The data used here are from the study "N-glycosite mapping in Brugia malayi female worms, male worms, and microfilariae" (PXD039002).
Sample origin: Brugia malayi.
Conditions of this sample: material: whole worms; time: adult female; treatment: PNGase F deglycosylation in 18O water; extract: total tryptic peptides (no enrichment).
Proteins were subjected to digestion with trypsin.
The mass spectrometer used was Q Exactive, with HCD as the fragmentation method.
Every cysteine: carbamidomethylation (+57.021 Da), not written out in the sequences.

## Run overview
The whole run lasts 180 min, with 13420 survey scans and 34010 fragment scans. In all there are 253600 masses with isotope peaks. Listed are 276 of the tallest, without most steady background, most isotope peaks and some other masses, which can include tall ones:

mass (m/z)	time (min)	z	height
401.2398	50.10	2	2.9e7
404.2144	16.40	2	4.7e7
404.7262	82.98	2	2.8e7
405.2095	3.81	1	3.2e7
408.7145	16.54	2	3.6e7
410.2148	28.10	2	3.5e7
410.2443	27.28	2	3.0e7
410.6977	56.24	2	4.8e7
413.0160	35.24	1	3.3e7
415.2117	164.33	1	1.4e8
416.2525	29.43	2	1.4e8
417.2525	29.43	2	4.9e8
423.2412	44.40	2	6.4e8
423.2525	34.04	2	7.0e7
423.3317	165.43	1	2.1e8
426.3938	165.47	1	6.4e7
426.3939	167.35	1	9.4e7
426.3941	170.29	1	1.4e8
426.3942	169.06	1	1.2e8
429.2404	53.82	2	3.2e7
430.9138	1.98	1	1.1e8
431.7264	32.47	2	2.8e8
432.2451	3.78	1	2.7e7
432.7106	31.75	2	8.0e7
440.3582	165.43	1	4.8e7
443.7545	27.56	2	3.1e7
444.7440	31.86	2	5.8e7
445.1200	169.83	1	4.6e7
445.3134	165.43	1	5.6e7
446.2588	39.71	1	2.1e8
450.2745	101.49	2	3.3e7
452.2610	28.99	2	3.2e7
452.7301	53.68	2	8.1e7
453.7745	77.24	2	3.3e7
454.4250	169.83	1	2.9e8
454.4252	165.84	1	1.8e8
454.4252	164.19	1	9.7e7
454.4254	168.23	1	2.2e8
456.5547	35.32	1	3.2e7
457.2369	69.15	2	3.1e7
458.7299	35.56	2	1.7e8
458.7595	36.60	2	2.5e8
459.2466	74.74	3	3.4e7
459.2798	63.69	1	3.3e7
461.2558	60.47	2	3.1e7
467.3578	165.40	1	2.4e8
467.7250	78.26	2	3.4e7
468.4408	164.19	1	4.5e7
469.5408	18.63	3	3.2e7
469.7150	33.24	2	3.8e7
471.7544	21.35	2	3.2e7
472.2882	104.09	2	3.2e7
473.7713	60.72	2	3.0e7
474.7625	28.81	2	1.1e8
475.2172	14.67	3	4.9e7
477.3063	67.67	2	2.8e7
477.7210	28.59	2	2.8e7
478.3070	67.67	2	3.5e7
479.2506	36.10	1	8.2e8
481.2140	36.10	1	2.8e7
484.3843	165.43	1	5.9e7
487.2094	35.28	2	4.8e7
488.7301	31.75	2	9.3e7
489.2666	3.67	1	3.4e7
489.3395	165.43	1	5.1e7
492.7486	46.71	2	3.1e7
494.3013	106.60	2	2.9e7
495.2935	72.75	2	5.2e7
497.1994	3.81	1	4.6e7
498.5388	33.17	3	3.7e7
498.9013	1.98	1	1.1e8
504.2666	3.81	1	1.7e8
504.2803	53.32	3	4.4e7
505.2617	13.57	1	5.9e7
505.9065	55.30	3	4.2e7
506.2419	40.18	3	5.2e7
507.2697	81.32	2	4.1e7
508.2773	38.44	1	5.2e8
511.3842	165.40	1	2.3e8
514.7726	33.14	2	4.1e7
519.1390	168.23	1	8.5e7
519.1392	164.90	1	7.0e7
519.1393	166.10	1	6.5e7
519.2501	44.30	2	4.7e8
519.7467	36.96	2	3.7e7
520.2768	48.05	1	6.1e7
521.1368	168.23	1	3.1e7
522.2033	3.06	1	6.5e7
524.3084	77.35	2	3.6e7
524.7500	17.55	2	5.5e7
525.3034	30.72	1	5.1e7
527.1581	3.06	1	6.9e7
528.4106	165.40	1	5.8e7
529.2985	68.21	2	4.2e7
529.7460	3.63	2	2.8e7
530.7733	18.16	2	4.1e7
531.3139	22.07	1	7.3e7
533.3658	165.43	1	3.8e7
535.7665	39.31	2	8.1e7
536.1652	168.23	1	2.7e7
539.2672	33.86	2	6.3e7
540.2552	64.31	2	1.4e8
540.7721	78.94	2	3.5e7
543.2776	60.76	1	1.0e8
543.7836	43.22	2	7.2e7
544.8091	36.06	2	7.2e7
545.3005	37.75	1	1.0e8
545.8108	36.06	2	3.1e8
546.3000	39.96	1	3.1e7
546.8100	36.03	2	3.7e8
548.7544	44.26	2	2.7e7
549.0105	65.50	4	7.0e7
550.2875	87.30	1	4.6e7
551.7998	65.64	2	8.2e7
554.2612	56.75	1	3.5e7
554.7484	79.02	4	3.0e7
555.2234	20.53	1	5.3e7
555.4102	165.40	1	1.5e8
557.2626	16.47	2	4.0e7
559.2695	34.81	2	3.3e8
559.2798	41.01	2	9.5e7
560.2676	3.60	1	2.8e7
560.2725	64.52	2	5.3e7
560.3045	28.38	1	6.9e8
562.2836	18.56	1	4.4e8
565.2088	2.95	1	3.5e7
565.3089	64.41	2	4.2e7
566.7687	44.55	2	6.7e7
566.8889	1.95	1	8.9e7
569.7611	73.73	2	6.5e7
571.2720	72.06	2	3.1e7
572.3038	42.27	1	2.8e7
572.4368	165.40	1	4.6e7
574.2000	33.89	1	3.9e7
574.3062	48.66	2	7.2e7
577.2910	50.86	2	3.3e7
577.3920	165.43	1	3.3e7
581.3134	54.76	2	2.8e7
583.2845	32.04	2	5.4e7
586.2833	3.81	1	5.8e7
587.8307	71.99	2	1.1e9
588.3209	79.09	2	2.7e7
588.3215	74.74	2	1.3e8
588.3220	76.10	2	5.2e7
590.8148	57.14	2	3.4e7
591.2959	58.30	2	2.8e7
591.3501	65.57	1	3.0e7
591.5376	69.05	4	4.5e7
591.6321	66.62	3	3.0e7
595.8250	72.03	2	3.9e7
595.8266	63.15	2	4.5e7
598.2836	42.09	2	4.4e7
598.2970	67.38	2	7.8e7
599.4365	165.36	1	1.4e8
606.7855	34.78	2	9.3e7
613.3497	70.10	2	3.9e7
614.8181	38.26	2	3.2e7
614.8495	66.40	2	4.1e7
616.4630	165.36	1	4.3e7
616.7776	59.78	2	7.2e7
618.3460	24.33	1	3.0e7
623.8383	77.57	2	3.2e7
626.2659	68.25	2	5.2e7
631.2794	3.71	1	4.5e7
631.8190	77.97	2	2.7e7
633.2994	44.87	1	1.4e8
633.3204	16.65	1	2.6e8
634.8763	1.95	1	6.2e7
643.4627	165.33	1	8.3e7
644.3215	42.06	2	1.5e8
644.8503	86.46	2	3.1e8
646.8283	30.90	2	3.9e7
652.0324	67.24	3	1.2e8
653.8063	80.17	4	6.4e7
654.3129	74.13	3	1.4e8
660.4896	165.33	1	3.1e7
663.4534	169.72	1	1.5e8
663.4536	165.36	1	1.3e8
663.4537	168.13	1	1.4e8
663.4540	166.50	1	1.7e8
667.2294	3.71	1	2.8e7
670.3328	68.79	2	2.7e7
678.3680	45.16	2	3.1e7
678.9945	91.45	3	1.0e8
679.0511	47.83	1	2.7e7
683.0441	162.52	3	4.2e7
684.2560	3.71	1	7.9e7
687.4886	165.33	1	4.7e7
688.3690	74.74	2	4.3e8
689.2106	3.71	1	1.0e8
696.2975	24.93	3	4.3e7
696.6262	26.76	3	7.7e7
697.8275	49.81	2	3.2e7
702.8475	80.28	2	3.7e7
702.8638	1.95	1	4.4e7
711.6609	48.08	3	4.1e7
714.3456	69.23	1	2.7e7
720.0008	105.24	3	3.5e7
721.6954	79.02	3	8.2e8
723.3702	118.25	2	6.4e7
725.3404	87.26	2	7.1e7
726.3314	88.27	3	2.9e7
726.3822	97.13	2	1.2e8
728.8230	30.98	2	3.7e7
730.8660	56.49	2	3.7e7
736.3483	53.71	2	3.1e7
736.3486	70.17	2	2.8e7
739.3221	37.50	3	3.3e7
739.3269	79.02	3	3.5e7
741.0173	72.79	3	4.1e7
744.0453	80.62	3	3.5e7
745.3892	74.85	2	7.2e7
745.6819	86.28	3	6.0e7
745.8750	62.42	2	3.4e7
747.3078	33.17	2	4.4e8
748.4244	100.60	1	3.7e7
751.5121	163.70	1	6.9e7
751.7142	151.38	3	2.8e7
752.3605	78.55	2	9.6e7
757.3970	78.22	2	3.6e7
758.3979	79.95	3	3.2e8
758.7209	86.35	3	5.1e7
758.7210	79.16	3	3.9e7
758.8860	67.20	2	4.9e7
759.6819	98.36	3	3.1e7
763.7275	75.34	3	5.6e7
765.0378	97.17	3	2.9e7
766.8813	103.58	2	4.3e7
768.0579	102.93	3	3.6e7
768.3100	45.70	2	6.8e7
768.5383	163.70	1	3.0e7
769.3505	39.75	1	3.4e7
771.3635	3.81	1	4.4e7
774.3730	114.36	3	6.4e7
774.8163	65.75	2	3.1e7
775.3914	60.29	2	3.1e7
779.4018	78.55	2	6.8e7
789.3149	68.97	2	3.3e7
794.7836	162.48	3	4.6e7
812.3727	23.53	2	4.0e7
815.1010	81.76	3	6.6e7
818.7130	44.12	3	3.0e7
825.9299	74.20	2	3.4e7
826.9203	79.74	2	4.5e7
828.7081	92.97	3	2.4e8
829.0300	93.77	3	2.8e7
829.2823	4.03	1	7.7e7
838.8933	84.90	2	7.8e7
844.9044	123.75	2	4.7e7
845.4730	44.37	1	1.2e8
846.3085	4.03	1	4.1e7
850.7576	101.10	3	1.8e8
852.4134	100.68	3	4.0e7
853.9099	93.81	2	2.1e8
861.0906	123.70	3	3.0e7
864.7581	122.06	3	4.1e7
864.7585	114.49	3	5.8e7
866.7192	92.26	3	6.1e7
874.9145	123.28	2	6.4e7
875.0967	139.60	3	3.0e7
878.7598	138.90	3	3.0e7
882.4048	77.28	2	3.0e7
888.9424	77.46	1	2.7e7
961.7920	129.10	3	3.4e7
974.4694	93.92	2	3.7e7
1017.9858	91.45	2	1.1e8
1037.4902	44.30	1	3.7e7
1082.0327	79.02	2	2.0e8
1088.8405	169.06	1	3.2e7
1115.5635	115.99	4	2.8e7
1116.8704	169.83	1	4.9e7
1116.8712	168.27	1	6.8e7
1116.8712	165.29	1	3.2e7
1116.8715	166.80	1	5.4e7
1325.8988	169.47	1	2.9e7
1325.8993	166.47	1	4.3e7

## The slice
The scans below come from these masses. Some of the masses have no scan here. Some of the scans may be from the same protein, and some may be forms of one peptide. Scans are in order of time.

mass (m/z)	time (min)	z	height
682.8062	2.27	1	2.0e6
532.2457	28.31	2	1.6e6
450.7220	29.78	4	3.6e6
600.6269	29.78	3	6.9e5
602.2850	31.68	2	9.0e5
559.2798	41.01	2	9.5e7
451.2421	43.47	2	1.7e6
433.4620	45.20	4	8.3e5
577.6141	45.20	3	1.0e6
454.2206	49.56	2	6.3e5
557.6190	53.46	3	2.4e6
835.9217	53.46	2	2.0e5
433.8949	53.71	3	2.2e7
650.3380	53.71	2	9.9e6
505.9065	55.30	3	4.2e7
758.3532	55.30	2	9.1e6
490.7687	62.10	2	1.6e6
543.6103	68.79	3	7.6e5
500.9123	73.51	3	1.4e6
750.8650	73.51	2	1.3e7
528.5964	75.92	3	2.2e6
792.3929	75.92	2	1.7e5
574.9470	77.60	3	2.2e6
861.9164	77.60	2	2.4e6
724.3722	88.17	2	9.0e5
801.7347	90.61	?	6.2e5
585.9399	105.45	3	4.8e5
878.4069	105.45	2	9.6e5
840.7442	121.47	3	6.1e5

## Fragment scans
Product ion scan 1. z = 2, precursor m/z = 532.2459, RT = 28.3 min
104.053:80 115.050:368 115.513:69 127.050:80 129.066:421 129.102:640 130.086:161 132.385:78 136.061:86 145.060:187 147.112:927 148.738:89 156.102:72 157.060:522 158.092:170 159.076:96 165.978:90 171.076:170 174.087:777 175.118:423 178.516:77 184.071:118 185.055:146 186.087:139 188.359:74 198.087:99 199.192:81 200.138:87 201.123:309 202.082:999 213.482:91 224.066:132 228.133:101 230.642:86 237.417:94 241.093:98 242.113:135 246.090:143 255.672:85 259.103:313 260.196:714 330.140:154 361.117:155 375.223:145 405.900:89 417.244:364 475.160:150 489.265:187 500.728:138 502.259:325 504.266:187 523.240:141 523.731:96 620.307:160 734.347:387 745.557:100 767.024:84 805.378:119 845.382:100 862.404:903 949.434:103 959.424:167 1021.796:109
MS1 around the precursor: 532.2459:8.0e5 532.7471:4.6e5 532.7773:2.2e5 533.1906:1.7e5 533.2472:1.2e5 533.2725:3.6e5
What each peak is: 104.05 is M immonium, 127.05 is internal SG-H2O, 129.07 is internal GA, 129.10 is y1-H2O, 130.09 is y1-NH3, 145.06 is internal SG, 147.11 is y1, 158.09 is internal AN-CO, 174.09 is a2, 184.07 is b2-H2O, 185.06 is b2-NH3, 186.09 is internal AN, 202.08 is b2, 241.09 is b3-H2O, 246.09 is internal NM, 259.10 is b3, 260.20 is y2, 330.14 is b4, 361.12 is internal MND, 375.22 is y3, 475.16 is internal NMND, 489.27 is y4, 523.24 is precursor-H2O++, 523.73 is precursor-NH3++, 620.31 is y5, 734.35 is y6, 805.38 is y7, 845.38 is y8-NH3, 862.40 is y8, 949.43 is y9
Proposed peptide: NSGANMNDLK
How sure: 99%

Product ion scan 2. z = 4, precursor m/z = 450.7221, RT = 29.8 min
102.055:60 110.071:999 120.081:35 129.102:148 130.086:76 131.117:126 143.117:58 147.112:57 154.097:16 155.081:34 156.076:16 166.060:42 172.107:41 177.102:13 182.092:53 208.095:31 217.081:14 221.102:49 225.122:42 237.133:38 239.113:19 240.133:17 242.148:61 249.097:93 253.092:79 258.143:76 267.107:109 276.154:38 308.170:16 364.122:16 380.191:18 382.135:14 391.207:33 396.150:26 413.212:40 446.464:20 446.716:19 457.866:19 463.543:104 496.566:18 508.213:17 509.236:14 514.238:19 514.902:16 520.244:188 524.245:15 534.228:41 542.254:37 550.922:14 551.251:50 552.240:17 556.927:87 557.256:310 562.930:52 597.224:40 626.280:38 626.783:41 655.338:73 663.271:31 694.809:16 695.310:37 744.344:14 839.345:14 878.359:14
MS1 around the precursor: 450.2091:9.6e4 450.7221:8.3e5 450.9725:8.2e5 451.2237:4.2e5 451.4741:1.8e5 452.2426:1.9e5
What each peak is: 102.06 is E immonium, 110.07 is H immonium, 129.10 is y1-H2O, 130.09 is y1-NH3, 147.11 is y1, 225.12 is b2-NH3, 237.13 is internal VH, 239.11 is internal EH-CO, 242.15 is b2, 249.10 is internal EH-H2O, 253.09 is internal HD, 258.14 is y2-H2O, 267.11 is internal EH, 276.15 is y2, 308.17 is internal AVH, 364.12 is internal HDE-H2O, 380.19 is internal HLE, 382.14 is internal HDE, 396.15 is internal EHE, 413.21 is y3, 446.46 is precursor-NH3++++, 446.72 is precursor-NH3++++ isotope, 463.54 is y11+++, 496.57 is y12+++, 509.24 is internal LEHE, 520.24 is y13+++, 524.25 is y4-H2O, 542.25 is y4, 562.93 is y14+++, 626.28 is y10++, 626.78 is y10++ isotope, 655.34 is y5, 694.81 is y11++, 744.34 is y12++
Proposed peptide: LQAVHDETNHLEHEK
How sure: 99%

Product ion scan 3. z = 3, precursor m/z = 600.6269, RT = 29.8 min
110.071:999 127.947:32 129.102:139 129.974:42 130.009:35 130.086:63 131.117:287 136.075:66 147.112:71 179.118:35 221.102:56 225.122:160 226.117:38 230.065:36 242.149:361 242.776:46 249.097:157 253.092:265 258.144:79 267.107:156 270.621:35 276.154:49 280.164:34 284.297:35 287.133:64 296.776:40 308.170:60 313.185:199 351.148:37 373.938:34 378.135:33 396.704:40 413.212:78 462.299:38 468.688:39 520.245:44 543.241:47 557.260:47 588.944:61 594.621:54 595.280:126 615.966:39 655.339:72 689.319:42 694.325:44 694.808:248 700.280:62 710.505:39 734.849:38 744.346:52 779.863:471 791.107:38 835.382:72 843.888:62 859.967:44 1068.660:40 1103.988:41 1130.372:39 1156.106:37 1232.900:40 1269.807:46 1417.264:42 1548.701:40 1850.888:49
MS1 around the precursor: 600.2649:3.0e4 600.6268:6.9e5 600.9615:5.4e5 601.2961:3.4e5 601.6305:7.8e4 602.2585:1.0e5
Same neutral mass as scan 2, at another charge and at about the same time. Recurring here: that scan's b2, y1, y2, y3, y5, y11++, y12++ and y13+++.
What each peak is: 110.07 is H immonium, 129.10 is y1-H2O, 130.09 is y1-NH3, 147.11 is y1, 225.12 is b2-NH3, 242.15 is b2, 249.10 is internal EH-H2O, 253.09 is internal HD, 258.14 is y2-H2O, 267.11 is internal EH, 276.15 is y2, 308.17 is internal AVH, 313.19 is b3, 396.70 is y6++, 413.21 is y3, 520.25 is y13+++, 594.62 is precursor-H2O+++, 655.34 is y5, 694.33 is b12++, 694.81 is y11++, 744.35 is y12++, 779.86 is y13++, 835.38 is y14-NH3++, 843.89 is y14++
Proposed peptide: LQAVHDETNHLEHEK
How sure: 99%

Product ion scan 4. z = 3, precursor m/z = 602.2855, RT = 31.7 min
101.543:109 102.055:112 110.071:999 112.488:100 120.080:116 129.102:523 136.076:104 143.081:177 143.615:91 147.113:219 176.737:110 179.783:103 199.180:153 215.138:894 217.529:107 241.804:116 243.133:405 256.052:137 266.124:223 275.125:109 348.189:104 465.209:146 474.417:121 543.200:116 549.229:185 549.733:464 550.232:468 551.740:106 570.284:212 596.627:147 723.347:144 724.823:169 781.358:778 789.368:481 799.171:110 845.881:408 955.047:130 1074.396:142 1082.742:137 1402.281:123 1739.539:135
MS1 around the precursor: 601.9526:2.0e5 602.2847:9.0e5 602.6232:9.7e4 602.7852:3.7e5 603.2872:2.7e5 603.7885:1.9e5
What each peak is: 102.06 is E immonium, 110.07 is H immonium, 129.10 is y1-H2O, 147.11 is y1, 215.14 is a2, 243.13 is b2, 275.13 is internal HH, 465.21 is y4, 724.82 is y12++, 781.36 is y13++, 845.88 is y14++
Proposed peptide: IELENLHHTDHSACK via the M+1 peak
How sure: 85%
Other possibilities: none of these [15%]

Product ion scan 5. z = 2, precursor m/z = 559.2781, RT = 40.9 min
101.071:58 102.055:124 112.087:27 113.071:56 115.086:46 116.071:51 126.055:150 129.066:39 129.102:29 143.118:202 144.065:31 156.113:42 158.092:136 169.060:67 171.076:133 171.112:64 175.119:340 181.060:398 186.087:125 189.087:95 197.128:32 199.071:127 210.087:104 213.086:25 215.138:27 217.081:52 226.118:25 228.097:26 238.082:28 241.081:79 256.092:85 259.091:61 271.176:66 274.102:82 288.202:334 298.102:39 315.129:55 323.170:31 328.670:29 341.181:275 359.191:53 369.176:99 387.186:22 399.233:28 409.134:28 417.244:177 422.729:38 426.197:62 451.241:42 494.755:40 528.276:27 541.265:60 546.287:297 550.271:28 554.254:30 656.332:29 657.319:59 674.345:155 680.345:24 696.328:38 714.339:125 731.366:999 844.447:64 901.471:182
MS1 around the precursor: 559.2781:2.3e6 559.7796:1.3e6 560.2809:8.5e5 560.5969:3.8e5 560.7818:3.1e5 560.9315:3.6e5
What each peak is: 101.07 is Q immonium, 102.06 is a1, 112.09 is R-NH3 immonium, 143.12 is internal GL-CO, 158.09 is y1-NH3, 171.11 is internal GL, 175.12 is y1, 186.09 is internal GQ, 189.09 is a2, 199.07 is b2-H2O, 217.08 is b2, 241.08 is internal EE-H2O, 256.09 is b3-H2O, 259.09 is internal EE, 271.18 is y2-NH3, 274.10 is b3, 288.20 is y2, 315.13 is internal GQE, 328.67 is y5-H2O++, 359.19 is a4, 369.18 is b4-H2O, 387.19 is b4, 399.23 is y3-H2O, 417.24 is y3, 422.73 is y7++, 426.20 is b5-H2O, 451.24 is y8++, 494.76 is y9++, 528.28 is y4-H2O, 546.29 is y4, 550.27 is precursor-H2O++, 554.25 is b6-H2O, 656.33 is y5-H2O, 657.32 is y5-NH3, 674.35 is y5, 714.34 is y6-NH3, 731.37 is y6, 844.45 is y7, 901.47 is y8
Proposed peptide: ESGLGQEELR
How sure: 99%

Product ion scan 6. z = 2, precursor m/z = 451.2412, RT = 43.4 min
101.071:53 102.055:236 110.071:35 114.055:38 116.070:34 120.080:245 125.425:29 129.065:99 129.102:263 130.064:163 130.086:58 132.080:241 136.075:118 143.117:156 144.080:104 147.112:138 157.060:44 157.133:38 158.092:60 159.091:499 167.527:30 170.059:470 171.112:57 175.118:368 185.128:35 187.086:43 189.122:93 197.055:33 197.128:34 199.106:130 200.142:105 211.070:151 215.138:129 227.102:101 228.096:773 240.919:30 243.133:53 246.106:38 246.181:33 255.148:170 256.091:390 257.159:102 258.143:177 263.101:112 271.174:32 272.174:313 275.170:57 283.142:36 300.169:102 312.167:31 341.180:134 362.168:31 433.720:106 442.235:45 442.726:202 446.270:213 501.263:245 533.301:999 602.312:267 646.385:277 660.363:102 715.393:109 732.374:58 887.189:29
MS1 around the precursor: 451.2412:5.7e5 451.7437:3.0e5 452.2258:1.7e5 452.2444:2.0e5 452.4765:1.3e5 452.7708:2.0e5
What each peak is: 101.07 is Q immonium, 102.06 is E immonium, 129.10 is y1-H2O, 130.09 is y1-NH3, 147.11 is y1, 159.09 is W immonium, 257.16 is y2-H2O, 258.14 is y2-NH3, 272.17 is a2, 275.17 is y2, 300.17 is b2, 442.24 is precursor-H2O++, 442.73 is precursor-NH3++, 501.26 is y4, 602.31 is y5, 715.39 is y6
Proposed peptide: WLTPEQK
How sure: 95%

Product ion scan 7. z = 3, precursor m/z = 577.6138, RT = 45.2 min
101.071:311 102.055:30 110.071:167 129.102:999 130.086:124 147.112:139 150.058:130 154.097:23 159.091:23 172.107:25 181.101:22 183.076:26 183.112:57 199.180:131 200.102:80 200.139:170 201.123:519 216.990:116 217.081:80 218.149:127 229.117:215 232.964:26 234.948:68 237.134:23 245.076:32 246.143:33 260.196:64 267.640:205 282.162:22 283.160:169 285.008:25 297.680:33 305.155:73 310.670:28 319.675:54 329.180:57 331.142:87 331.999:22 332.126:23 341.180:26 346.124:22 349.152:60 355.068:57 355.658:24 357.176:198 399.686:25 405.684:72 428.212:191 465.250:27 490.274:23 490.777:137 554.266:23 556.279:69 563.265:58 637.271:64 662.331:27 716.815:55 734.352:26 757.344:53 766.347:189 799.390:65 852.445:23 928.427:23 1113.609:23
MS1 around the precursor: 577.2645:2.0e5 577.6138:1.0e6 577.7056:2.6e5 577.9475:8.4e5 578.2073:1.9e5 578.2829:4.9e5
What each peak is: 102.06 is E immonium, 110.07 is H immonium, 129.10 is y1-H2O, 130.09 is y1-NH3, 147.11 is y1, 183.11 is b2-NH3, 200.14 is b2, 201.12 is y2-NH3, 218.15 is y2, 329.18 is y3-H2O, 346.12 is internal TDE, 556.28 is precursor-CH4SO+++, 563.27 is y5, 662.33 is y6, 716.82 is y12++, 734.35 is y13-CH4SO++, 757.34 is b13++, 766.35 is y13++, 799.39 is y7, 928.43 is y8
Proposed peptide: AKVDEM[Oxidation]LEHVTDEAK
How sure: 99%

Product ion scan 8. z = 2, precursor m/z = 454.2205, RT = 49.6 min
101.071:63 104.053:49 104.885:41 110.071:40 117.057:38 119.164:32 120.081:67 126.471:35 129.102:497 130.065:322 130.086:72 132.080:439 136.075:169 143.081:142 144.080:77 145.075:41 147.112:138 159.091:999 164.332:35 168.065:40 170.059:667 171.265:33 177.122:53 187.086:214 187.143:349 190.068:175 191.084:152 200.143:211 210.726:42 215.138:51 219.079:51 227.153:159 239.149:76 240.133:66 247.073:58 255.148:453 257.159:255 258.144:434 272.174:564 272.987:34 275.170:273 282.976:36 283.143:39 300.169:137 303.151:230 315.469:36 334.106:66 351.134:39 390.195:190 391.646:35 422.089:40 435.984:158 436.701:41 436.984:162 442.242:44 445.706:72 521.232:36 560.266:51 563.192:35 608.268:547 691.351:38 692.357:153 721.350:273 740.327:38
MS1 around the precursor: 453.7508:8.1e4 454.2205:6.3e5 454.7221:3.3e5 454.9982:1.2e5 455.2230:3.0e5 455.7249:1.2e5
What each peak is: 101.07 is Q immonium, 104.05 is M immonium, 129.10 is y1-H2O, 130.09 is y1-NH3, 147.11 is y1, 159.09 is W immonium, 257.16 is y2-H2O, 258.14 is y2-NH3, 272.17 is a2, 275.17 is y2, 300.17 is b2, 334.11 is internal SMD, 390.20 is y3, 445.71 is precursor-NH3++, 521.23 is y4, 608.27 is y5, 721.35 is y6
Proposed peptide: WLSMDQK
How sure: 99%

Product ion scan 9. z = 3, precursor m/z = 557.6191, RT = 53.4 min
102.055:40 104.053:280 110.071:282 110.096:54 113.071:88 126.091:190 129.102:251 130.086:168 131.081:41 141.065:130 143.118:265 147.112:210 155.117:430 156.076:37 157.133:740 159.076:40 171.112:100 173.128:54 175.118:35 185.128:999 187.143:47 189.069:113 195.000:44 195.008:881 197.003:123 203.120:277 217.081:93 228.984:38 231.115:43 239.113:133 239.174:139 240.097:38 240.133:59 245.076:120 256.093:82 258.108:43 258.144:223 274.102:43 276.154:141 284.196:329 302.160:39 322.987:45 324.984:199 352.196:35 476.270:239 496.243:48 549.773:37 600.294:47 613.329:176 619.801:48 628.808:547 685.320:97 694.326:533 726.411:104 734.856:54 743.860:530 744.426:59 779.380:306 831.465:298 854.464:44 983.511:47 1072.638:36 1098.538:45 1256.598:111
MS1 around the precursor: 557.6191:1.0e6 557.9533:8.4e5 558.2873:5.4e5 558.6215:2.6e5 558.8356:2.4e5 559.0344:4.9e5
What each peak is: 102.06 is E immonium, 104.05 is M immonium, 110.07 is H immonium, 129.10 is y1-H2O, 130.09 is y1-NH3, 131.08 is internal GT-CO, 141.07 is internal GT-H2O, 143.12 is internal AV-CO, 147.11 is y1, 157.13 is a2, 159.08 is internal GT, 171.11 is internal AV, 185.13 is b2, 189.07 is internal MG, 203.12 is internal VM-CO, 217.08 is internal TD, 231.12 is internal VM, 239.11 is internal HT, 240.10 is internal EQ-H2O, 245.08 is internal DE, 256.09 is internal GTD-H2O, 258.11 is internal EQ, 258.14 is y2-H2O, 274.10 is internal GTD, 276.15 is y2, 284.20 is b3, 352.20 is internal LHT, 476.27 is y4, 496.24 is y13+++, 549.77 is y9++, 600.29 is y10++, 613.33 is y5, 619.80 is y11-H2O++, 628.81 is y11++, 685.32 is y12-H2O++, 694.33 is y12++, 726.41 is y6, 734.86 is y13-H2O++, 743.86 is y13++, 779.38 is y14++, 854.46 is y7, 983.51 is y8, 1098.54 is y9, 1256.60 is y11
Proposed peptide: IAVMGTDEQLHTVEK
How sure: 99%

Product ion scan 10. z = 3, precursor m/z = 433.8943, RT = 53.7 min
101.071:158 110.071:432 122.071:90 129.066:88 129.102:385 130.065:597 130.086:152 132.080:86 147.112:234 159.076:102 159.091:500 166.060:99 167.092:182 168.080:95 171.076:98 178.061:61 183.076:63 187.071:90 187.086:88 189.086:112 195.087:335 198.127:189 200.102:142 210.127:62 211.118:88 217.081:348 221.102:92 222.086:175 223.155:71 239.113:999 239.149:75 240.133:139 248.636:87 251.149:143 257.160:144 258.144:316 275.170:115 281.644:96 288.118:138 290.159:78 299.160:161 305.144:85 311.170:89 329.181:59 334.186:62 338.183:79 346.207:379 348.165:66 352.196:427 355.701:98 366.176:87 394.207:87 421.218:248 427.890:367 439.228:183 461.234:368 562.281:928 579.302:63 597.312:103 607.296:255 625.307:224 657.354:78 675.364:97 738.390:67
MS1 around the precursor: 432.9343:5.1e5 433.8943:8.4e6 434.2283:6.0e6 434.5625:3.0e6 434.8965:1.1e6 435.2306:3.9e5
What each peak is: 101.07 is Q immonium, 110.07 is H immonium, 129.10 is y1-H2O, 130.09 is y1-NH3, 147.11 is y1, 159.08 is internal DA-CO, 159.09 is W immonium, 187.07 is internal DA, 189.09 is internal TD-CO, 200.10 is internal AQ, 211.12 is a2, 217.08 is internal TD, 221.10 is b2-H2O, 223.16 is internal HL-CO, 239.11 is b2, 251.15 is internal HL, 257.16 is y2-H2O, 258.14 is y2-NH3, 275.17 is y2, 281.64 is y5++, 288.12 is internal TDA, 329.18 is y3-NH3, 334.19 is b3-H2O, 338.18 is y6++, 346.21 is y3, 352.20 is b3, 421.22 is b4-H2O, 427.89 is precursor-H2O+++, 439.23 is b4, 461.23 is y4, 562.28 is y5, 597.31 is a5, 607.30 is b5-H2O, 625.31 is b5, 657.35 is y6-H2O, 675.36 is y6, 738.39 is b6
Proposed peptide: THLSWLTDAQK
How sure: 99%

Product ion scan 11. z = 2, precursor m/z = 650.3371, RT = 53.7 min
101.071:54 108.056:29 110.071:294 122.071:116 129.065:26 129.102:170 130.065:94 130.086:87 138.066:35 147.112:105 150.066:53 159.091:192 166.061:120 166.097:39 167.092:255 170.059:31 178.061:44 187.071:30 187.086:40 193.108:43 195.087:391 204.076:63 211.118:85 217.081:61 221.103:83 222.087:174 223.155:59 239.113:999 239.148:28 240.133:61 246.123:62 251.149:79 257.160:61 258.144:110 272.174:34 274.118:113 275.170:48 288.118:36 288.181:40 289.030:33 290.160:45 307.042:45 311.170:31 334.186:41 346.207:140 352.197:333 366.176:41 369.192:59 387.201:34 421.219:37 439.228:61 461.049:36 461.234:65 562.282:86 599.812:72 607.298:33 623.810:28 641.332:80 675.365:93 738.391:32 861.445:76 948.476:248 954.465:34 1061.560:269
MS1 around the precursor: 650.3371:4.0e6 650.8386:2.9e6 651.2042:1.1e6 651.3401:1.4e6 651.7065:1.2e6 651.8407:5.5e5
Same neutral mass as scan 10, at another charge and at about the same time. Recurring here: that scan's b4, b6, y1, y2, y3, y4, y5 and y6.
What each peak is: 101.07 is Q immonium, 110.07 is H immonium, 129.10 is y1-H2O, 130.09 is y1-NH3, 147.11 is y1, 159.09 is W immonium, 187.07 is internal DA, 211.12 is a2, 217.08 is internal TD, 221.10 is b2-H2O, 223.16 is internal HL-CO, 239.11 is b2, 246.12 is internal SW-CO, 251.15 is internal HL, 257.16 is y2-H2O, 258.14 is y2-NH3, 274.12 is internal SW, 275.17 is y2, 288.12 is internal TDA, 334.19 is b3-H2O, 346.21 is y3, 352.20 is b3, 369.19 is internal LSW-H2O, 387.20 is internal LSW, 421.22 is b4-H2O, 439.23 is b4, 461.23 is y4, 562.28 is y5, 599.81 is y10++, 607.30 is b5-H2O, 641.33 is precursor-H2O++, 675.37 is y6, 738.39 is b6, 861.45 is y7, 948.48 is y8, 954.47 is b8, 1061.56 is y9
Proposed peptide: THLSWLTDAQK
How sure: 99%

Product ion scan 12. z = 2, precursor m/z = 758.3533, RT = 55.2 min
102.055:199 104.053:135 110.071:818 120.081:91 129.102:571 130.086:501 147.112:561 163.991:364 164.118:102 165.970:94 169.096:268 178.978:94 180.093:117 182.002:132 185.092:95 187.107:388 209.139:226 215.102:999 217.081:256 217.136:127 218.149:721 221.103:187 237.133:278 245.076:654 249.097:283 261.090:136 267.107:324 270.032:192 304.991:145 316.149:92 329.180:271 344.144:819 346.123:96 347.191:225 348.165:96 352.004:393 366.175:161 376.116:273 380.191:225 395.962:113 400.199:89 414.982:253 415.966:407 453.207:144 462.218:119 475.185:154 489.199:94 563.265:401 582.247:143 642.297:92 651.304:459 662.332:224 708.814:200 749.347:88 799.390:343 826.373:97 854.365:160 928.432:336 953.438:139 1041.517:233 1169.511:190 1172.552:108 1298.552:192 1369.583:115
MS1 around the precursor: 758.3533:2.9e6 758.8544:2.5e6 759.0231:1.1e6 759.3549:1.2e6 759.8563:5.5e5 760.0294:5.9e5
Compared with scan 7, this peptide measures about 215.13 Da lighter. Recurring here: scan 7's y1, y2, y5, y6, y7 and y8.
What each peak is: 102.06 is E immonium, 104.05 is M immonium, 110.07 is H immonium, 129.10 is y1-H2O, 130.09 is y1-NH3, 147.11 is y1, 187.11 is a2, 209.14 is internal HV-CO, 215.10 is b2, 217.08 is internal TD, 218.15 is y2, 237.13 is internal HV, 245.08 is internal DE, 249.10 is internal EH-H2O, 261.09 is internal EM, 267.11 is internal EH, 316.15 is a3, 329.18 is y3-H2O, 344.14 is b3, 346.12 is internal TDE, 347.19 is y3, 348.17 is internal EHV-H2O, 366.18 is internal EHV, 376.12 is internal DEM, 380.19 is internal LEH, 400.20 is y7++, 453.21 is internal HVTD, 462.22 is y4, 475.19 is b4, 489.20 is internal DEML, 563.27 is y5, 642.30 is y11-H2O++, 651.30 is y11++, 662.33 is y6, 708.81 is y12++, 749.35 is precursor-H2O++, 799.39 is y7, 826.37 is a7, 854.37 is b7, 928.43 is y8, 953.44 is b8, 1041.52 is y9, 1169.51 is b10, 1172.55 is y10, 1298.55 is b11, 1369.58 is b12
Proposed peptide: VDEMLEHVTDEAK
How sure: 99%

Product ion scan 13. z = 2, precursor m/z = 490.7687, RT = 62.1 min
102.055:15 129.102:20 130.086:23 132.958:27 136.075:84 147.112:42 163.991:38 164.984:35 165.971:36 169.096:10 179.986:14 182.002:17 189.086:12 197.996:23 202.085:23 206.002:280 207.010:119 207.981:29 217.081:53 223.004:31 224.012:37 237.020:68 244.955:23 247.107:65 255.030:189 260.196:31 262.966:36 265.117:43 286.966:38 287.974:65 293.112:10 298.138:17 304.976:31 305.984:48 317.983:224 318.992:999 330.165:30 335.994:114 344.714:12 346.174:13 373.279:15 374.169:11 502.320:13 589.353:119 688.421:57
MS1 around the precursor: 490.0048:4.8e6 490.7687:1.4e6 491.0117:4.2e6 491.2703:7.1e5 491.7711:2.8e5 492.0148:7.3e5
What each peak is: 102.06 is a1, 129.10 is y1-H2O, 130.09 is y1-NH3, 136.08 is Y immonium, 147.11 is y1, 260.20 is y2, 265.12 is a2, 293.11 is b2, 344.71 is y6++, 373.28 is y3, 374.17 is b3-H2O, 502.32 is y4, 589.35 is y5, 688.42 is y6
Proposed peptide: EYVSELLK
How sure: 90%

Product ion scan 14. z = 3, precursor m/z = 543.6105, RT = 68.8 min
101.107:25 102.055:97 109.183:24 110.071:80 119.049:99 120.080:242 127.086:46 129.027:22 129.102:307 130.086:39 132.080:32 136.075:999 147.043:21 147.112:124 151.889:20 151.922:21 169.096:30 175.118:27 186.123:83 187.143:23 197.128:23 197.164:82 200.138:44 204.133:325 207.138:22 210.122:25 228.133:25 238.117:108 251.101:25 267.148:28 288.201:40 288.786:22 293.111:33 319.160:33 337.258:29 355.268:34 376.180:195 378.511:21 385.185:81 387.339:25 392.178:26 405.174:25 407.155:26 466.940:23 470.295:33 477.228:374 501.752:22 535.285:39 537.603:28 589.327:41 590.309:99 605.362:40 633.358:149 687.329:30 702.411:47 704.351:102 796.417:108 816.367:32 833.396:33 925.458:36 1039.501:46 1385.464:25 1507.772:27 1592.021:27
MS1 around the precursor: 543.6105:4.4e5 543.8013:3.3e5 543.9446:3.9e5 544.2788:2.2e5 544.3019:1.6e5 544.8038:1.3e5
What each peak is: 101.11 is a1, 102.06 is E immonium, 129.10 is y1-H2O, 130.09 is y1-NH3, 136.08 is Y immonium, 147.11 is y1, 186.12 is y2-H2O, 200.14 is internal NL-CO, 204.13 is y2, 228.13 is internal NL, 293.11 is internal YE, 319.16 is y3, 337.26 is b3-H2O, 355.27 is b3, 376.18 is y4, 392.18 is internal LDY, 407.16 is internal YEN, 470.30 is b4, 477.23 is y5, 537.60 is precursor-H2O+++, 590.31 is y6, 605.36 is a5, 633.36 is b5, 687.33 is y7-NH3, 704.35 is y7, 796.42 is b6, 816.37 is y8-NH3, 833.40 is y8, 925.46 is b7, 1039.50 is b8
Proposed peptide: KILDYYENLTGDGK
How sure: 99%

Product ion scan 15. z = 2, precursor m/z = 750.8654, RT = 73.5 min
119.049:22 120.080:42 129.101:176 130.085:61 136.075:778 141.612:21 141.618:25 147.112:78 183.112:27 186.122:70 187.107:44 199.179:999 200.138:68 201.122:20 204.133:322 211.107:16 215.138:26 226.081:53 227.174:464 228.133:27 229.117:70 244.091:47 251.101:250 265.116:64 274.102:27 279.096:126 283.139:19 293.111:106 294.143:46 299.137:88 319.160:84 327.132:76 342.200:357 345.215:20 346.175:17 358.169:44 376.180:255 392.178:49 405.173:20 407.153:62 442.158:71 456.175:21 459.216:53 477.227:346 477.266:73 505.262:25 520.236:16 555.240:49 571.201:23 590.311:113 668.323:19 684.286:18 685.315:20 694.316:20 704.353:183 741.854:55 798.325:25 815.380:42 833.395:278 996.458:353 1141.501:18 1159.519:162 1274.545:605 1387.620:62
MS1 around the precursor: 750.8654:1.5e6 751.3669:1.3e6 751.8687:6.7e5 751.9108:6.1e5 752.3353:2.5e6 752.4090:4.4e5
Compared with scan 14, this peptide measures about 128.09 Da lighter. Recurring here: scan 14's y1, y2, y3, y4, y5, y6, y7 and y8. Moved by the same mass: that scan's b3 to 227.17 (b2 here), b4 to 342.20 (b3 here), b5 to 505.26 (b4 here), b6 to 668.32 (b5 here).
What each peak is: 129.10 is y1-H2O, 130.09 is y1-NH3, 136.08 is Y immonium, 147.11 is y1, 186.12 is y2-H2O, 187.11 is y2-NH3, 199.18 is a2, 200.14 is internal NL-CO, 201.12 is internal LD-CO, 204.13 is y2, 215.14 is internal LT, 226.08 is internal EN-H2O, 227.17 is b2, 228.13 is internal NL, 229.12 is internal LD, 244.09 is internal EN, 251.10 is internal DY-CO, 265.12 is internal YE-CO, 274.10 is internal TGD, 279.10 is internal DY, 293.11 is internal YE, 299.14 is internal YY-CO, 319.16 is y3, 327.13 is internal YY, 342.20 is b3, 358.17 is y4-H2O, 376.18 is y4, 392.18 is internal LDY, 407.15 is internal YEN, 442.16 is internal DYY, 456.18 is internal YYE, 459.22 is y5-H2O, 477.23 is y5, 477.27 is a4, 505.26 is b4, 520.24 is internal YENL, 555.24 is internal LDYY, 571.20 is internal DYYE, 590.31 is y6, 668.32 is b5, 685.32 is y12-H2O++, 694.32 is y12++, 704.35 is y7, 741.85 is precursor-H2O++, 815.38 is y8-H2O, 833.40 is y8, 996.46 is y9, 1141.50 is y10-H2O, 1159.52 is y10, 1274.55 is y11, 1387.62 is y12
Proposed peptide: ILDYYENLTGDGK
How sure: 99%

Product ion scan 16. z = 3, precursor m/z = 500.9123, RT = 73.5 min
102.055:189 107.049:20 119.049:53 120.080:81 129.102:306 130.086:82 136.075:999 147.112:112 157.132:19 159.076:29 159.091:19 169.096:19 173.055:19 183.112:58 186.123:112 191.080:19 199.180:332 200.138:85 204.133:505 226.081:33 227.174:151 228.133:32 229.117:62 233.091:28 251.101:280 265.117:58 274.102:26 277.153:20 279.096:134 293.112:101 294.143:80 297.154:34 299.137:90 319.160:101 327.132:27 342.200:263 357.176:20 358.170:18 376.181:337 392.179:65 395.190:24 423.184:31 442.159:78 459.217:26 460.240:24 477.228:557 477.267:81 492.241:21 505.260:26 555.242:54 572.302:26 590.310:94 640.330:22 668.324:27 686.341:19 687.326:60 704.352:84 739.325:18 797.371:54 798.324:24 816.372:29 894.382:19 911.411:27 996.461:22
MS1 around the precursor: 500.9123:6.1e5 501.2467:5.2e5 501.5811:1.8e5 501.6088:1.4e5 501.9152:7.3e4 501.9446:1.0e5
The same neutral mass as scan 15, at another charge and at about the same time. Recurring here: that scan's y1, y2, y3, y4, y5, y6, y7 and y9.
What each peak is: 102.06 is E immonium, 129.10 is y1-H2O, 130.09 is y1-NH3, 136.08 is Y immonium, 147.11 is y1, 159.08 is internal TG, 173.06 is internal GD, 186.12 is y2-H2O, 199.18 is a2, 200.14 is internal NL-CO, 204.13 is y2, 227.17 is b2, 228.13 is internal NL, 229.12 is internal LD, 251.10 is internal DY-CO, 265.12 is internal YE-CO, 274.10 is internal TGD, 279.10 is internal DY, 293.11 is internal YE, 299.14 is internal YY-CO, 319.16 is y3, 327.13 is internal YY, 342.20 is b3, 357.18 is internal ENL, 358.17 is y4-H2O, 376.18 is y4, 392.18 is internal LDY, 442.16 is internal DYY, 459.22 is y5-H2O, 477.23 is y5, 477.27 is a4, 505.26 is b4, 555.24 is internal LDYY, 572.30 is y6-H2O, 590.31 is y6, 640.33 is a5, 668.32 is b5, 686.34 is y7-H2O, 687.33 is y7-NH3, 704.35 is y7, 797.37 is b6, 816.37 is y8-NH3, 894.38 is b7-NH3, 911.41 is b7, 996.46 is y9
Proposed peptide: ILDYYENLTGDGK
How sure: 99%

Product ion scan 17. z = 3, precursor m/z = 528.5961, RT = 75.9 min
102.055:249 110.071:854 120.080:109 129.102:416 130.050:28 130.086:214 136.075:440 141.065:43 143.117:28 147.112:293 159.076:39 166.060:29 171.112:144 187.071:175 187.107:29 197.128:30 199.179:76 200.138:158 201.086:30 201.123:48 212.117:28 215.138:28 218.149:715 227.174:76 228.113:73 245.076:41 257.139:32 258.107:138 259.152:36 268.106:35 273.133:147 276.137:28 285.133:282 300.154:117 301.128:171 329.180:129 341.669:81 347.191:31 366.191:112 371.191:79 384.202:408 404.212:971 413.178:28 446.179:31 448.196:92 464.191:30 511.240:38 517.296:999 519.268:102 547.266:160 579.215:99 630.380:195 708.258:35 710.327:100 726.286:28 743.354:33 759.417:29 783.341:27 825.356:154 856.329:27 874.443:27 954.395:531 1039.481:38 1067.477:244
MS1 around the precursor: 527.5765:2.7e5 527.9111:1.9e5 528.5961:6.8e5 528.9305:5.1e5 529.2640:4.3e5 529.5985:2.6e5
What each peak is: 102.06 is E immonium, 110.07 is H immonium, 120.08 is F immonium, 129.10 is y1-H2O, 130.09 is y1-NH3, 136.08 is Y immonium, 143.12 is internal LG-CO, 147.11 is y1, 159.08 is internal GE-CO, 171.11 is internal LG, 187.07 is internal GE, 199.18 is internal LL-CO, 200.14 is y2-H2O, 201.09 is internal EA, 201.12 is y2-NH3, 218.15 is y2, 227.17 is internal LL, 245.08 is internal DE, 257.14 is internal FH-CO, 258.11 is internal GEA, 259.15 is y5++, 273.13 is internal HY-CO, 285.13 is internal FH, 300.15 is internal LGE, 301.13 is internal HY, 329.18 is y3-H2O, 347.19 is y3, 366.19 is b3-H2O, 371.19 is internal LGEA, 384.20 is b3, 404.21 is y4, 413.18 is b6++, 448.20 is internal FHY, 464.19 is internal HYY, 517.30 is y5, 519.27 is a4, 547.27 is b4, 579.22 is internal HYYD, 630.38 is y6, 710.33 is b5, 759.42 is y7, 825.36 is b6, 874.44 is y8, 954.40 is b7, 1039.48 is a8, 1067.48 is b8
Proposed peptide: VFHYYDELLGEAK
How sure: 99%

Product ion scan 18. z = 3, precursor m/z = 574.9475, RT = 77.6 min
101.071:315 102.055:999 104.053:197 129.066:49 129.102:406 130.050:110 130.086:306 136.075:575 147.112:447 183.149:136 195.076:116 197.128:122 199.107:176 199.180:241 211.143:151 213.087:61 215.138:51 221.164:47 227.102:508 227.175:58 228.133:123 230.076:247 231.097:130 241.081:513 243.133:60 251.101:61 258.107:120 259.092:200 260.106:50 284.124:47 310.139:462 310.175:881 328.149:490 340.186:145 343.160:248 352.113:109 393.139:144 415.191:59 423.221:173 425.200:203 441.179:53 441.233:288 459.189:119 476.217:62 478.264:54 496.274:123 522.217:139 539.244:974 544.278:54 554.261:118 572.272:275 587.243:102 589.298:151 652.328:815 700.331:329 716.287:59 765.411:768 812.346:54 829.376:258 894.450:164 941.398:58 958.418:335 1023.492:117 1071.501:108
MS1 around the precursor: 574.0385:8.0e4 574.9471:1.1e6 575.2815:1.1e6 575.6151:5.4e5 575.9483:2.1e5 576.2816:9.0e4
What each peak is: 101.07 is Q immonium, 102.06 is E immonium, 104.05 is M immonium, 129.10 is y1-H2O, 130.09 is y1-NH3, 136.08 is Y immonium, 147.11 is y1, 183.15 is a2, 199.11 is internal PE-CO, 199.18 is internal LI-CO, 211.14 is b2, 213.09 is internal ET-H2O, 215.14 is internal EL-CO, 227.10 is internal PE, 227.18 is internal LI, 228.13 is internal IN, 230.08 is internal ND, 231.10 is internal ET, 241.08 is internal EE-H2O, 243.13 is internal EL, 258.11 is internal QE, 259.09 is internal EE, 260.11 is internal MQ, 310.14 is internal PET-H2O, 310.18 is y2, 328.15 is internal PET, 340.19 is b3, 343.16 is internal IND, 393.14 is internal NDY, 423.22 is b4-H2O, 425.20 is y3, 441.23 is b4, 459.19 is internal PETM, 522.22 is y4-NH3, 539.24 is y4, 544.28 is a5, 554.26 is b5-H2O, 572.27 is b5, 587.24 is internal PETMQ, 652.33 is y5, 700.33 is b6, 716.29 is internal PETMQE, 765.41 is y6, 812.35 is b7-NH3, 829.38 is b7, 894.45 is y7, 941.40 is b8-NH3, 958.42 is b8, 1023.49 is y8, 1071.50 is b9
Proposed peptide: LPETMQEELINDYK
How sure: 95%
Other possibilities: PLETMQEELINDYK [5%]
These differ by one swap of neighbours.

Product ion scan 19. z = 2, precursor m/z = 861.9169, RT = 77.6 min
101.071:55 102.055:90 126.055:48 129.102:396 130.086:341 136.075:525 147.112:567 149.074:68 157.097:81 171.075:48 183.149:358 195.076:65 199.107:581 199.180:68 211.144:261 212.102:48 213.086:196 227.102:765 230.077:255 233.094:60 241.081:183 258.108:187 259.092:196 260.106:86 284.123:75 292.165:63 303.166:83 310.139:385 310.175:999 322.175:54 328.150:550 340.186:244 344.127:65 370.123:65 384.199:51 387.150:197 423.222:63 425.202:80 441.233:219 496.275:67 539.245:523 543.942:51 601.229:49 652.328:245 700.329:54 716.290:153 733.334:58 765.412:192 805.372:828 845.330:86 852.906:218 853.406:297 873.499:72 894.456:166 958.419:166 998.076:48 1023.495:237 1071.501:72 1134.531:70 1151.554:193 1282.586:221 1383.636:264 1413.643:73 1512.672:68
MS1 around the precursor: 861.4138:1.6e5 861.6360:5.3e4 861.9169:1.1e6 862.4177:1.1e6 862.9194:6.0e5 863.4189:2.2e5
The same neutral mass as scan 18, in a different charge state and at about the same time. The peaks in common include scan 18's y1, y2, y3, y4, y5, y6, y7 and y8.
What each peak is: 101.07 is Q immonium, 102.06 is E immonium, 129.10 is y1-H2O, 130.09 is y1-NH3, 136.08 is Y immonium, 147.11 is y1, 183.15 is a2, 199.11 is internal PE-CO, 211.14 is b2, 227.10 is internal PE, 230.08 is internal ND, 233.09 is internal TM, 241.08 is internal EE-H2O, 258.11 is internal QE, 259.09 is internal EE, 260.11 is internal MQ, 292.17 is y2-H2O, 310.14 is internal PET-H2O, 310.18 is y2, 322.18 is b3-H2O, 328.15 is internal PET, 340.19 is b3, 387.15 is internal QEE, 423.22 is b4-H2O, 425.20 is y3, 441.23 is b4, 539.25 is y4, 652.33 is y5, 700.33 is b6, 716.29 is internal PETMQE, 765.41 is y6, 805.37 is y13++, 852.91 is precursor-H2O++, 853.41 is precursor-NH3++, 894.46 is y7, 958.42 is b8, 1023.50 is y8, 1071.50 is b9, 1134.53 is y9-NH3, 1151.55 is y9, 1282.59 is y10, 1383.64 is y11, 1413.64 is b12, 1512.67 is y12
Proposed peptide: LPETMQEELINDYK
How sure: 99%

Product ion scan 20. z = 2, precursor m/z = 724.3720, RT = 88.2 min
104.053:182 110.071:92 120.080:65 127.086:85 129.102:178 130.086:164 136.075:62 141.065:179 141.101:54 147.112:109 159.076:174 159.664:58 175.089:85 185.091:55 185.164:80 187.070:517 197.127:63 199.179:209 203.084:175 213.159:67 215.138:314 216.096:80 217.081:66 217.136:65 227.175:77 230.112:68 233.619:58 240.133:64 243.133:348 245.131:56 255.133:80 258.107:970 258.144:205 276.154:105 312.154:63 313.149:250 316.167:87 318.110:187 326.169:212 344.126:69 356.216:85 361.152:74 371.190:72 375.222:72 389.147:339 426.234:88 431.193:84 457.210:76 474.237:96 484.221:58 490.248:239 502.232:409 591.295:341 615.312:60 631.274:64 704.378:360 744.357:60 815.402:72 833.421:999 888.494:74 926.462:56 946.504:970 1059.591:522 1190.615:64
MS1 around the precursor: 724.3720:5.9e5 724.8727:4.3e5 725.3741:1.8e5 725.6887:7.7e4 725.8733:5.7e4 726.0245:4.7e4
What each peak is: 104.05 is M immonium, 129.10 is y1-H2O, 130.09 is y1-NH3, 147.11 is y1, 159.08 is a2, 175.09 is internal AM-CO, 187.07 is b2, 197.13 is internal IT-H2O, 199.18 is internal LI-CO, 203.08 is internal AM, 215.14 is internal IT, 217.08 is internal TD, 217.14 is internal ML-CO, 227.18 is internal LI, 230.11 is a3, 243.13 is internal IE, 245.13 is internal ML, 258.11 is b3, 258.14 is y2-H2O, 276.15 is y2, 316.17 is internal AML, 318.11 is internal DAM, 356.22 is internal LIE, 361.15 is a4, 375.22 is y3, 389.15 is b4, 431.19 is internal DAML, 474.24 is a5, 484.22 is b5-H2O, 490.25 is y4, 502.23 is b5, 591.30 is y5, 615.31 is b6, 704.38 is y6, 744.36 is b7, 833.42 is y7, 946.50 is y8, 1059.59 is y9
Proposed peptide: ADAMLIEITDVEK
How sure: 99%

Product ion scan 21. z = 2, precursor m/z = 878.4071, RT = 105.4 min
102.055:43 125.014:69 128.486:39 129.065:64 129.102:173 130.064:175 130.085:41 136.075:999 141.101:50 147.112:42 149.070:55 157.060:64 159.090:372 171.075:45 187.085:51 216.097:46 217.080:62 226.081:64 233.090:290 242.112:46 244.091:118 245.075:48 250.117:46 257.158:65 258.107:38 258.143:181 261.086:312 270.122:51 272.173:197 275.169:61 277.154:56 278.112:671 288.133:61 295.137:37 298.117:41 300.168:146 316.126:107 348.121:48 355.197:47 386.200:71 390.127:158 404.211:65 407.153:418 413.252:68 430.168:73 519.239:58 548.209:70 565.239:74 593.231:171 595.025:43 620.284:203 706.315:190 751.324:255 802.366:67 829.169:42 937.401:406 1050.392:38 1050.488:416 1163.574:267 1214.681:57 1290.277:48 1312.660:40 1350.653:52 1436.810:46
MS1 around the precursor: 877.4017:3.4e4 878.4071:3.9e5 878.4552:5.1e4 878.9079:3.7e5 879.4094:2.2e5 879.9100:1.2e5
What each peak is: 102.06 is E immonium, 129.10 is y1-H2O, 130.09 is y1-NH3, 136.08 is Y immonium, 147.11 is y1, 159.09 is W immonium, 216.10 is internal NE-CO, 217.08 is internal TD, 226.08 is internal NE-H2O, 244.09 is internal NE, 245.08 is internal DE, 250.12 is a2, 257.16 is y2-H2O, 258.11 is internal EQ, 258.14 is y2-NH3, 261.09 is b2-NH3, 272.17 is internal WI-CO, 275.17 is y2, 278.11 is b2, 288.13 is internal EW-CO, 298.12 is internal EW-H2O, 300.17 is internal WI, 316.13 is internal EW, 348.12 is internal MTD, 386.20 is y3-H2O, 390.13 is b3-NH3, 404.21 is y3, 407.15 is b3, 413.25 is internal WIL, 430.17 is internal NEW, 519.24 is y4, 565.24 is a4, 593.23 is b4, 620.28 is y5, 706.32 is b5, 751.32 is y6, 802.37 is b6-NH3, 937.40 is y7, 1050.49 is y8, 1163.57 is y9
Proposed peptide: YNEWILWMTDEQK
How sure: 99%

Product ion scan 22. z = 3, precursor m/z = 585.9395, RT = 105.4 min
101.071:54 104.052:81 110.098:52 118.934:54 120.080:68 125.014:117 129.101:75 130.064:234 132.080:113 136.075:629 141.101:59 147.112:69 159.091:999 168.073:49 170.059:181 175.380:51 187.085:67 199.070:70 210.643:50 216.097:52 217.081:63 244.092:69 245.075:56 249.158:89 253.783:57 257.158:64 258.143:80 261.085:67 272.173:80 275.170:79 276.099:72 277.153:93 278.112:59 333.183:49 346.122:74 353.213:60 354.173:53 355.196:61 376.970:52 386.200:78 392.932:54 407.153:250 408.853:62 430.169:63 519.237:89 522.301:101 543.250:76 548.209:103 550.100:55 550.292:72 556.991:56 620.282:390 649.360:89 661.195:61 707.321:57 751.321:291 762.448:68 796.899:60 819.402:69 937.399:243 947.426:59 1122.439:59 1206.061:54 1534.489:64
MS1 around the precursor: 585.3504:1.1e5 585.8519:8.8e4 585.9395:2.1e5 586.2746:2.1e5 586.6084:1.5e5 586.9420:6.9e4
Same neutral mass as scan 21, in a different charge state and at about the same time. Recurring here: that scan's b2, b3, y1, y2, y4, y5, y6 and y7.
What each peak is: 101.07 is Q immonium, 104.05 is M immonium, 129.10 is y1-H2O, 136.08 is Y immonium, 147.11 is y1, 159.09 is W immonium, 199.07 is internal TD-H2O, 216.10 is internal NE-CO, 217.08 is internal TD, 244.09 is internal NE, 245.08 is internal DE, 257.16 is y2-H2O, 258.14 is y2-NH3, 261.09 is b2-NH3, 275.17 is y2, 278.11 is b2, 346.12 is internal TDE, 386.20 is y3-H2O, 407.15 is b3, 430.17 is internal NEW, 519.24 is y4, 543.25 is internal NEWI, 620.28 is y5, 751.32 is y6, 819.40 is b6, 937.40 is y7
Proposed peptide: YNEWILWMTDEQK
How sure: 99%

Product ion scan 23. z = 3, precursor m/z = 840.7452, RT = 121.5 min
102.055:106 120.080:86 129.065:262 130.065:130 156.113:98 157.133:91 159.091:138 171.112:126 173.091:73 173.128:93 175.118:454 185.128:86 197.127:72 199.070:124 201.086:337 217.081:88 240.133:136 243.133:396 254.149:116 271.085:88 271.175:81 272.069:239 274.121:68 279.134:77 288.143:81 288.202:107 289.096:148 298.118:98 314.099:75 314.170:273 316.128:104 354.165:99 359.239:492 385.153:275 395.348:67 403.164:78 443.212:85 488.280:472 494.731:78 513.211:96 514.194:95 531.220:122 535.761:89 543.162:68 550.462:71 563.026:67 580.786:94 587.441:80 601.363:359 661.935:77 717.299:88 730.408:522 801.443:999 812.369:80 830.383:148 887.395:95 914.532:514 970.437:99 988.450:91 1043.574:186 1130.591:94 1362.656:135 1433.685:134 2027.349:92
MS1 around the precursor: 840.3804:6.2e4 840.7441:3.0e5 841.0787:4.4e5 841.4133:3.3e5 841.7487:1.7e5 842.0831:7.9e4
What each peak is: 102.06 is E immonium, 157.13 is internal IA-CO, 159.09 is W immonium, 171.11 is internal IG, 173.09 is internal AE-CO, 175.12 is y1, 185.13 is internal IA, 199.07 is internal SE-H2O, 201.09 is internal AE, 217.08 is internal SE, 243.13 is internal IE, 271.09 is b2-H2O, 271.18 is y2-NH3, 272.07 is b2-NH3, 274.12 is internal CI, 288.20 is y2, 289.10 is b2, 298.12 is internal EW-H2O, 314.17 is internal EIA, 316.13 is internal EW, 359.24 is y3, 385.15 is b3-NH3, 403.16 is internal CIE, 443.21 is internal EIAE, 488.28 is y4, 513.21 is b4-H2O, 514.19 is b4-NH3, 531.22 is b4, 601.36 is y5, 717.30 is b5, 730.41 is y6, 801.44 is y7, 812.37 is b6-H2O, 830.38 is b6, 914.53 is y8, 970.44 is b8-H2O, 988.45 is b8, 1043.57 is y9, 1130.59 is y10
Proposed peptide: QCIEWIGTVAN[Deamidated]DSEIAELEALR via the M+2 peak
How sure: 90%

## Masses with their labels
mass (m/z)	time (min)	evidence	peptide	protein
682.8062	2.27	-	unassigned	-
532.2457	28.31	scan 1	NSGANMNDLK	Bma-npa-1
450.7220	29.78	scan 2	LQAVHDETNHLEHEK	Bma-npa-1
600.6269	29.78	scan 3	LQAVHDETNHLEHEK	Bma-npa-1
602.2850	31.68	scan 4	IELENLHHTDHSACK via the M+1 peak	Bma-npa-1
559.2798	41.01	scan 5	ESGLGQEELR	Bma-npa-1
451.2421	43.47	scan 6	WLTPEQK	Bma-npa-1
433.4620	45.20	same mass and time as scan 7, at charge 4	AKVDEM[Oxidation]LEHVTDEAK	Bma-npa-1
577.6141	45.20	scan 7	AKVDEM[Oxidation]LEHVTDEAK	Bma-npa-1
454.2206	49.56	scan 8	WLSMDQK	Bma-npa-1
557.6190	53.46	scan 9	IAVMGTDEQLHTVEK	Bma-npa-1
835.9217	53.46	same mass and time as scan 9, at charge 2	IAVMGTDEQLHTVEK	Bma-npa-1
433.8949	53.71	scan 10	THLSWLTDAQK	Bma-npa-1
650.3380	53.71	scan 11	THLSWLTDAQK	Bma-npa-1
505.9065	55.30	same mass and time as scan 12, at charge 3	VDEMLEHVTDEAK	Bma-npa-1
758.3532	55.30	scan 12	VDEMLEHVTDEAK	Bma-npa-1
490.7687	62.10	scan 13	EYVSELLK	Bma-npa-1
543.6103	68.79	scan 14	KILDYYENLTGDGK	Bma-npa-1
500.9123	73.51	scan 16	ILDYYENLTGDGK	Bma-npa-1
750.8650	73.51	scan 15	ILDYYENLTGDGK	Bma-npa-1
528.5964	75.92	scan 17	VFHYYDELLGEAK	Bma-npa-1
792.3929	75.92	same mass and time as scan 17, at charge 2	VFHYYDELLGEAK	Bma-npa-1
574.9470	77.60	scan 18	LPETMQEELINDYK	Bma-npa-1
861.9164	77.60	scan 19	LPETMQEELINDYK	Bma-npa-1
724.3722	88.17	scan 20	ADAMLIEITDVEK	Bma-npa-1
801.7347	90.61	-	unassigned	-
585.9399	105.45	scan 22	YNEWILWMTDEQK	Bma-npa-1
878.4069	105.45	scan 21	YNEWILWMTDEQK	Bma-npa-1
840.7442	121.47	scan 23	QCIEWIGTVAN[Deamidated]DSEIAELEALR via the M+2 peak	Bma-npa-1

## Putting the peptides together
- Scans 1, 2, 3, 4, 5, 6, 7, 8, 9, 10, 11, 12, 13, 14, 15, 16, 17, 18, 19, 20, 21, 22 and 23: 18 peptides of Polyprotein allergen nematode domain-containing protein (Bma-npa-1, A0A4E9FPK7). These scans cover residues 129-150, 338-350, 377-390, 409-423, 472-478, 502-516, 535-549, 628-638, 657-670, 702-726, 2880-2886, 2906-2926, 2950-2959 and 2962-2974 of its 3265 residues.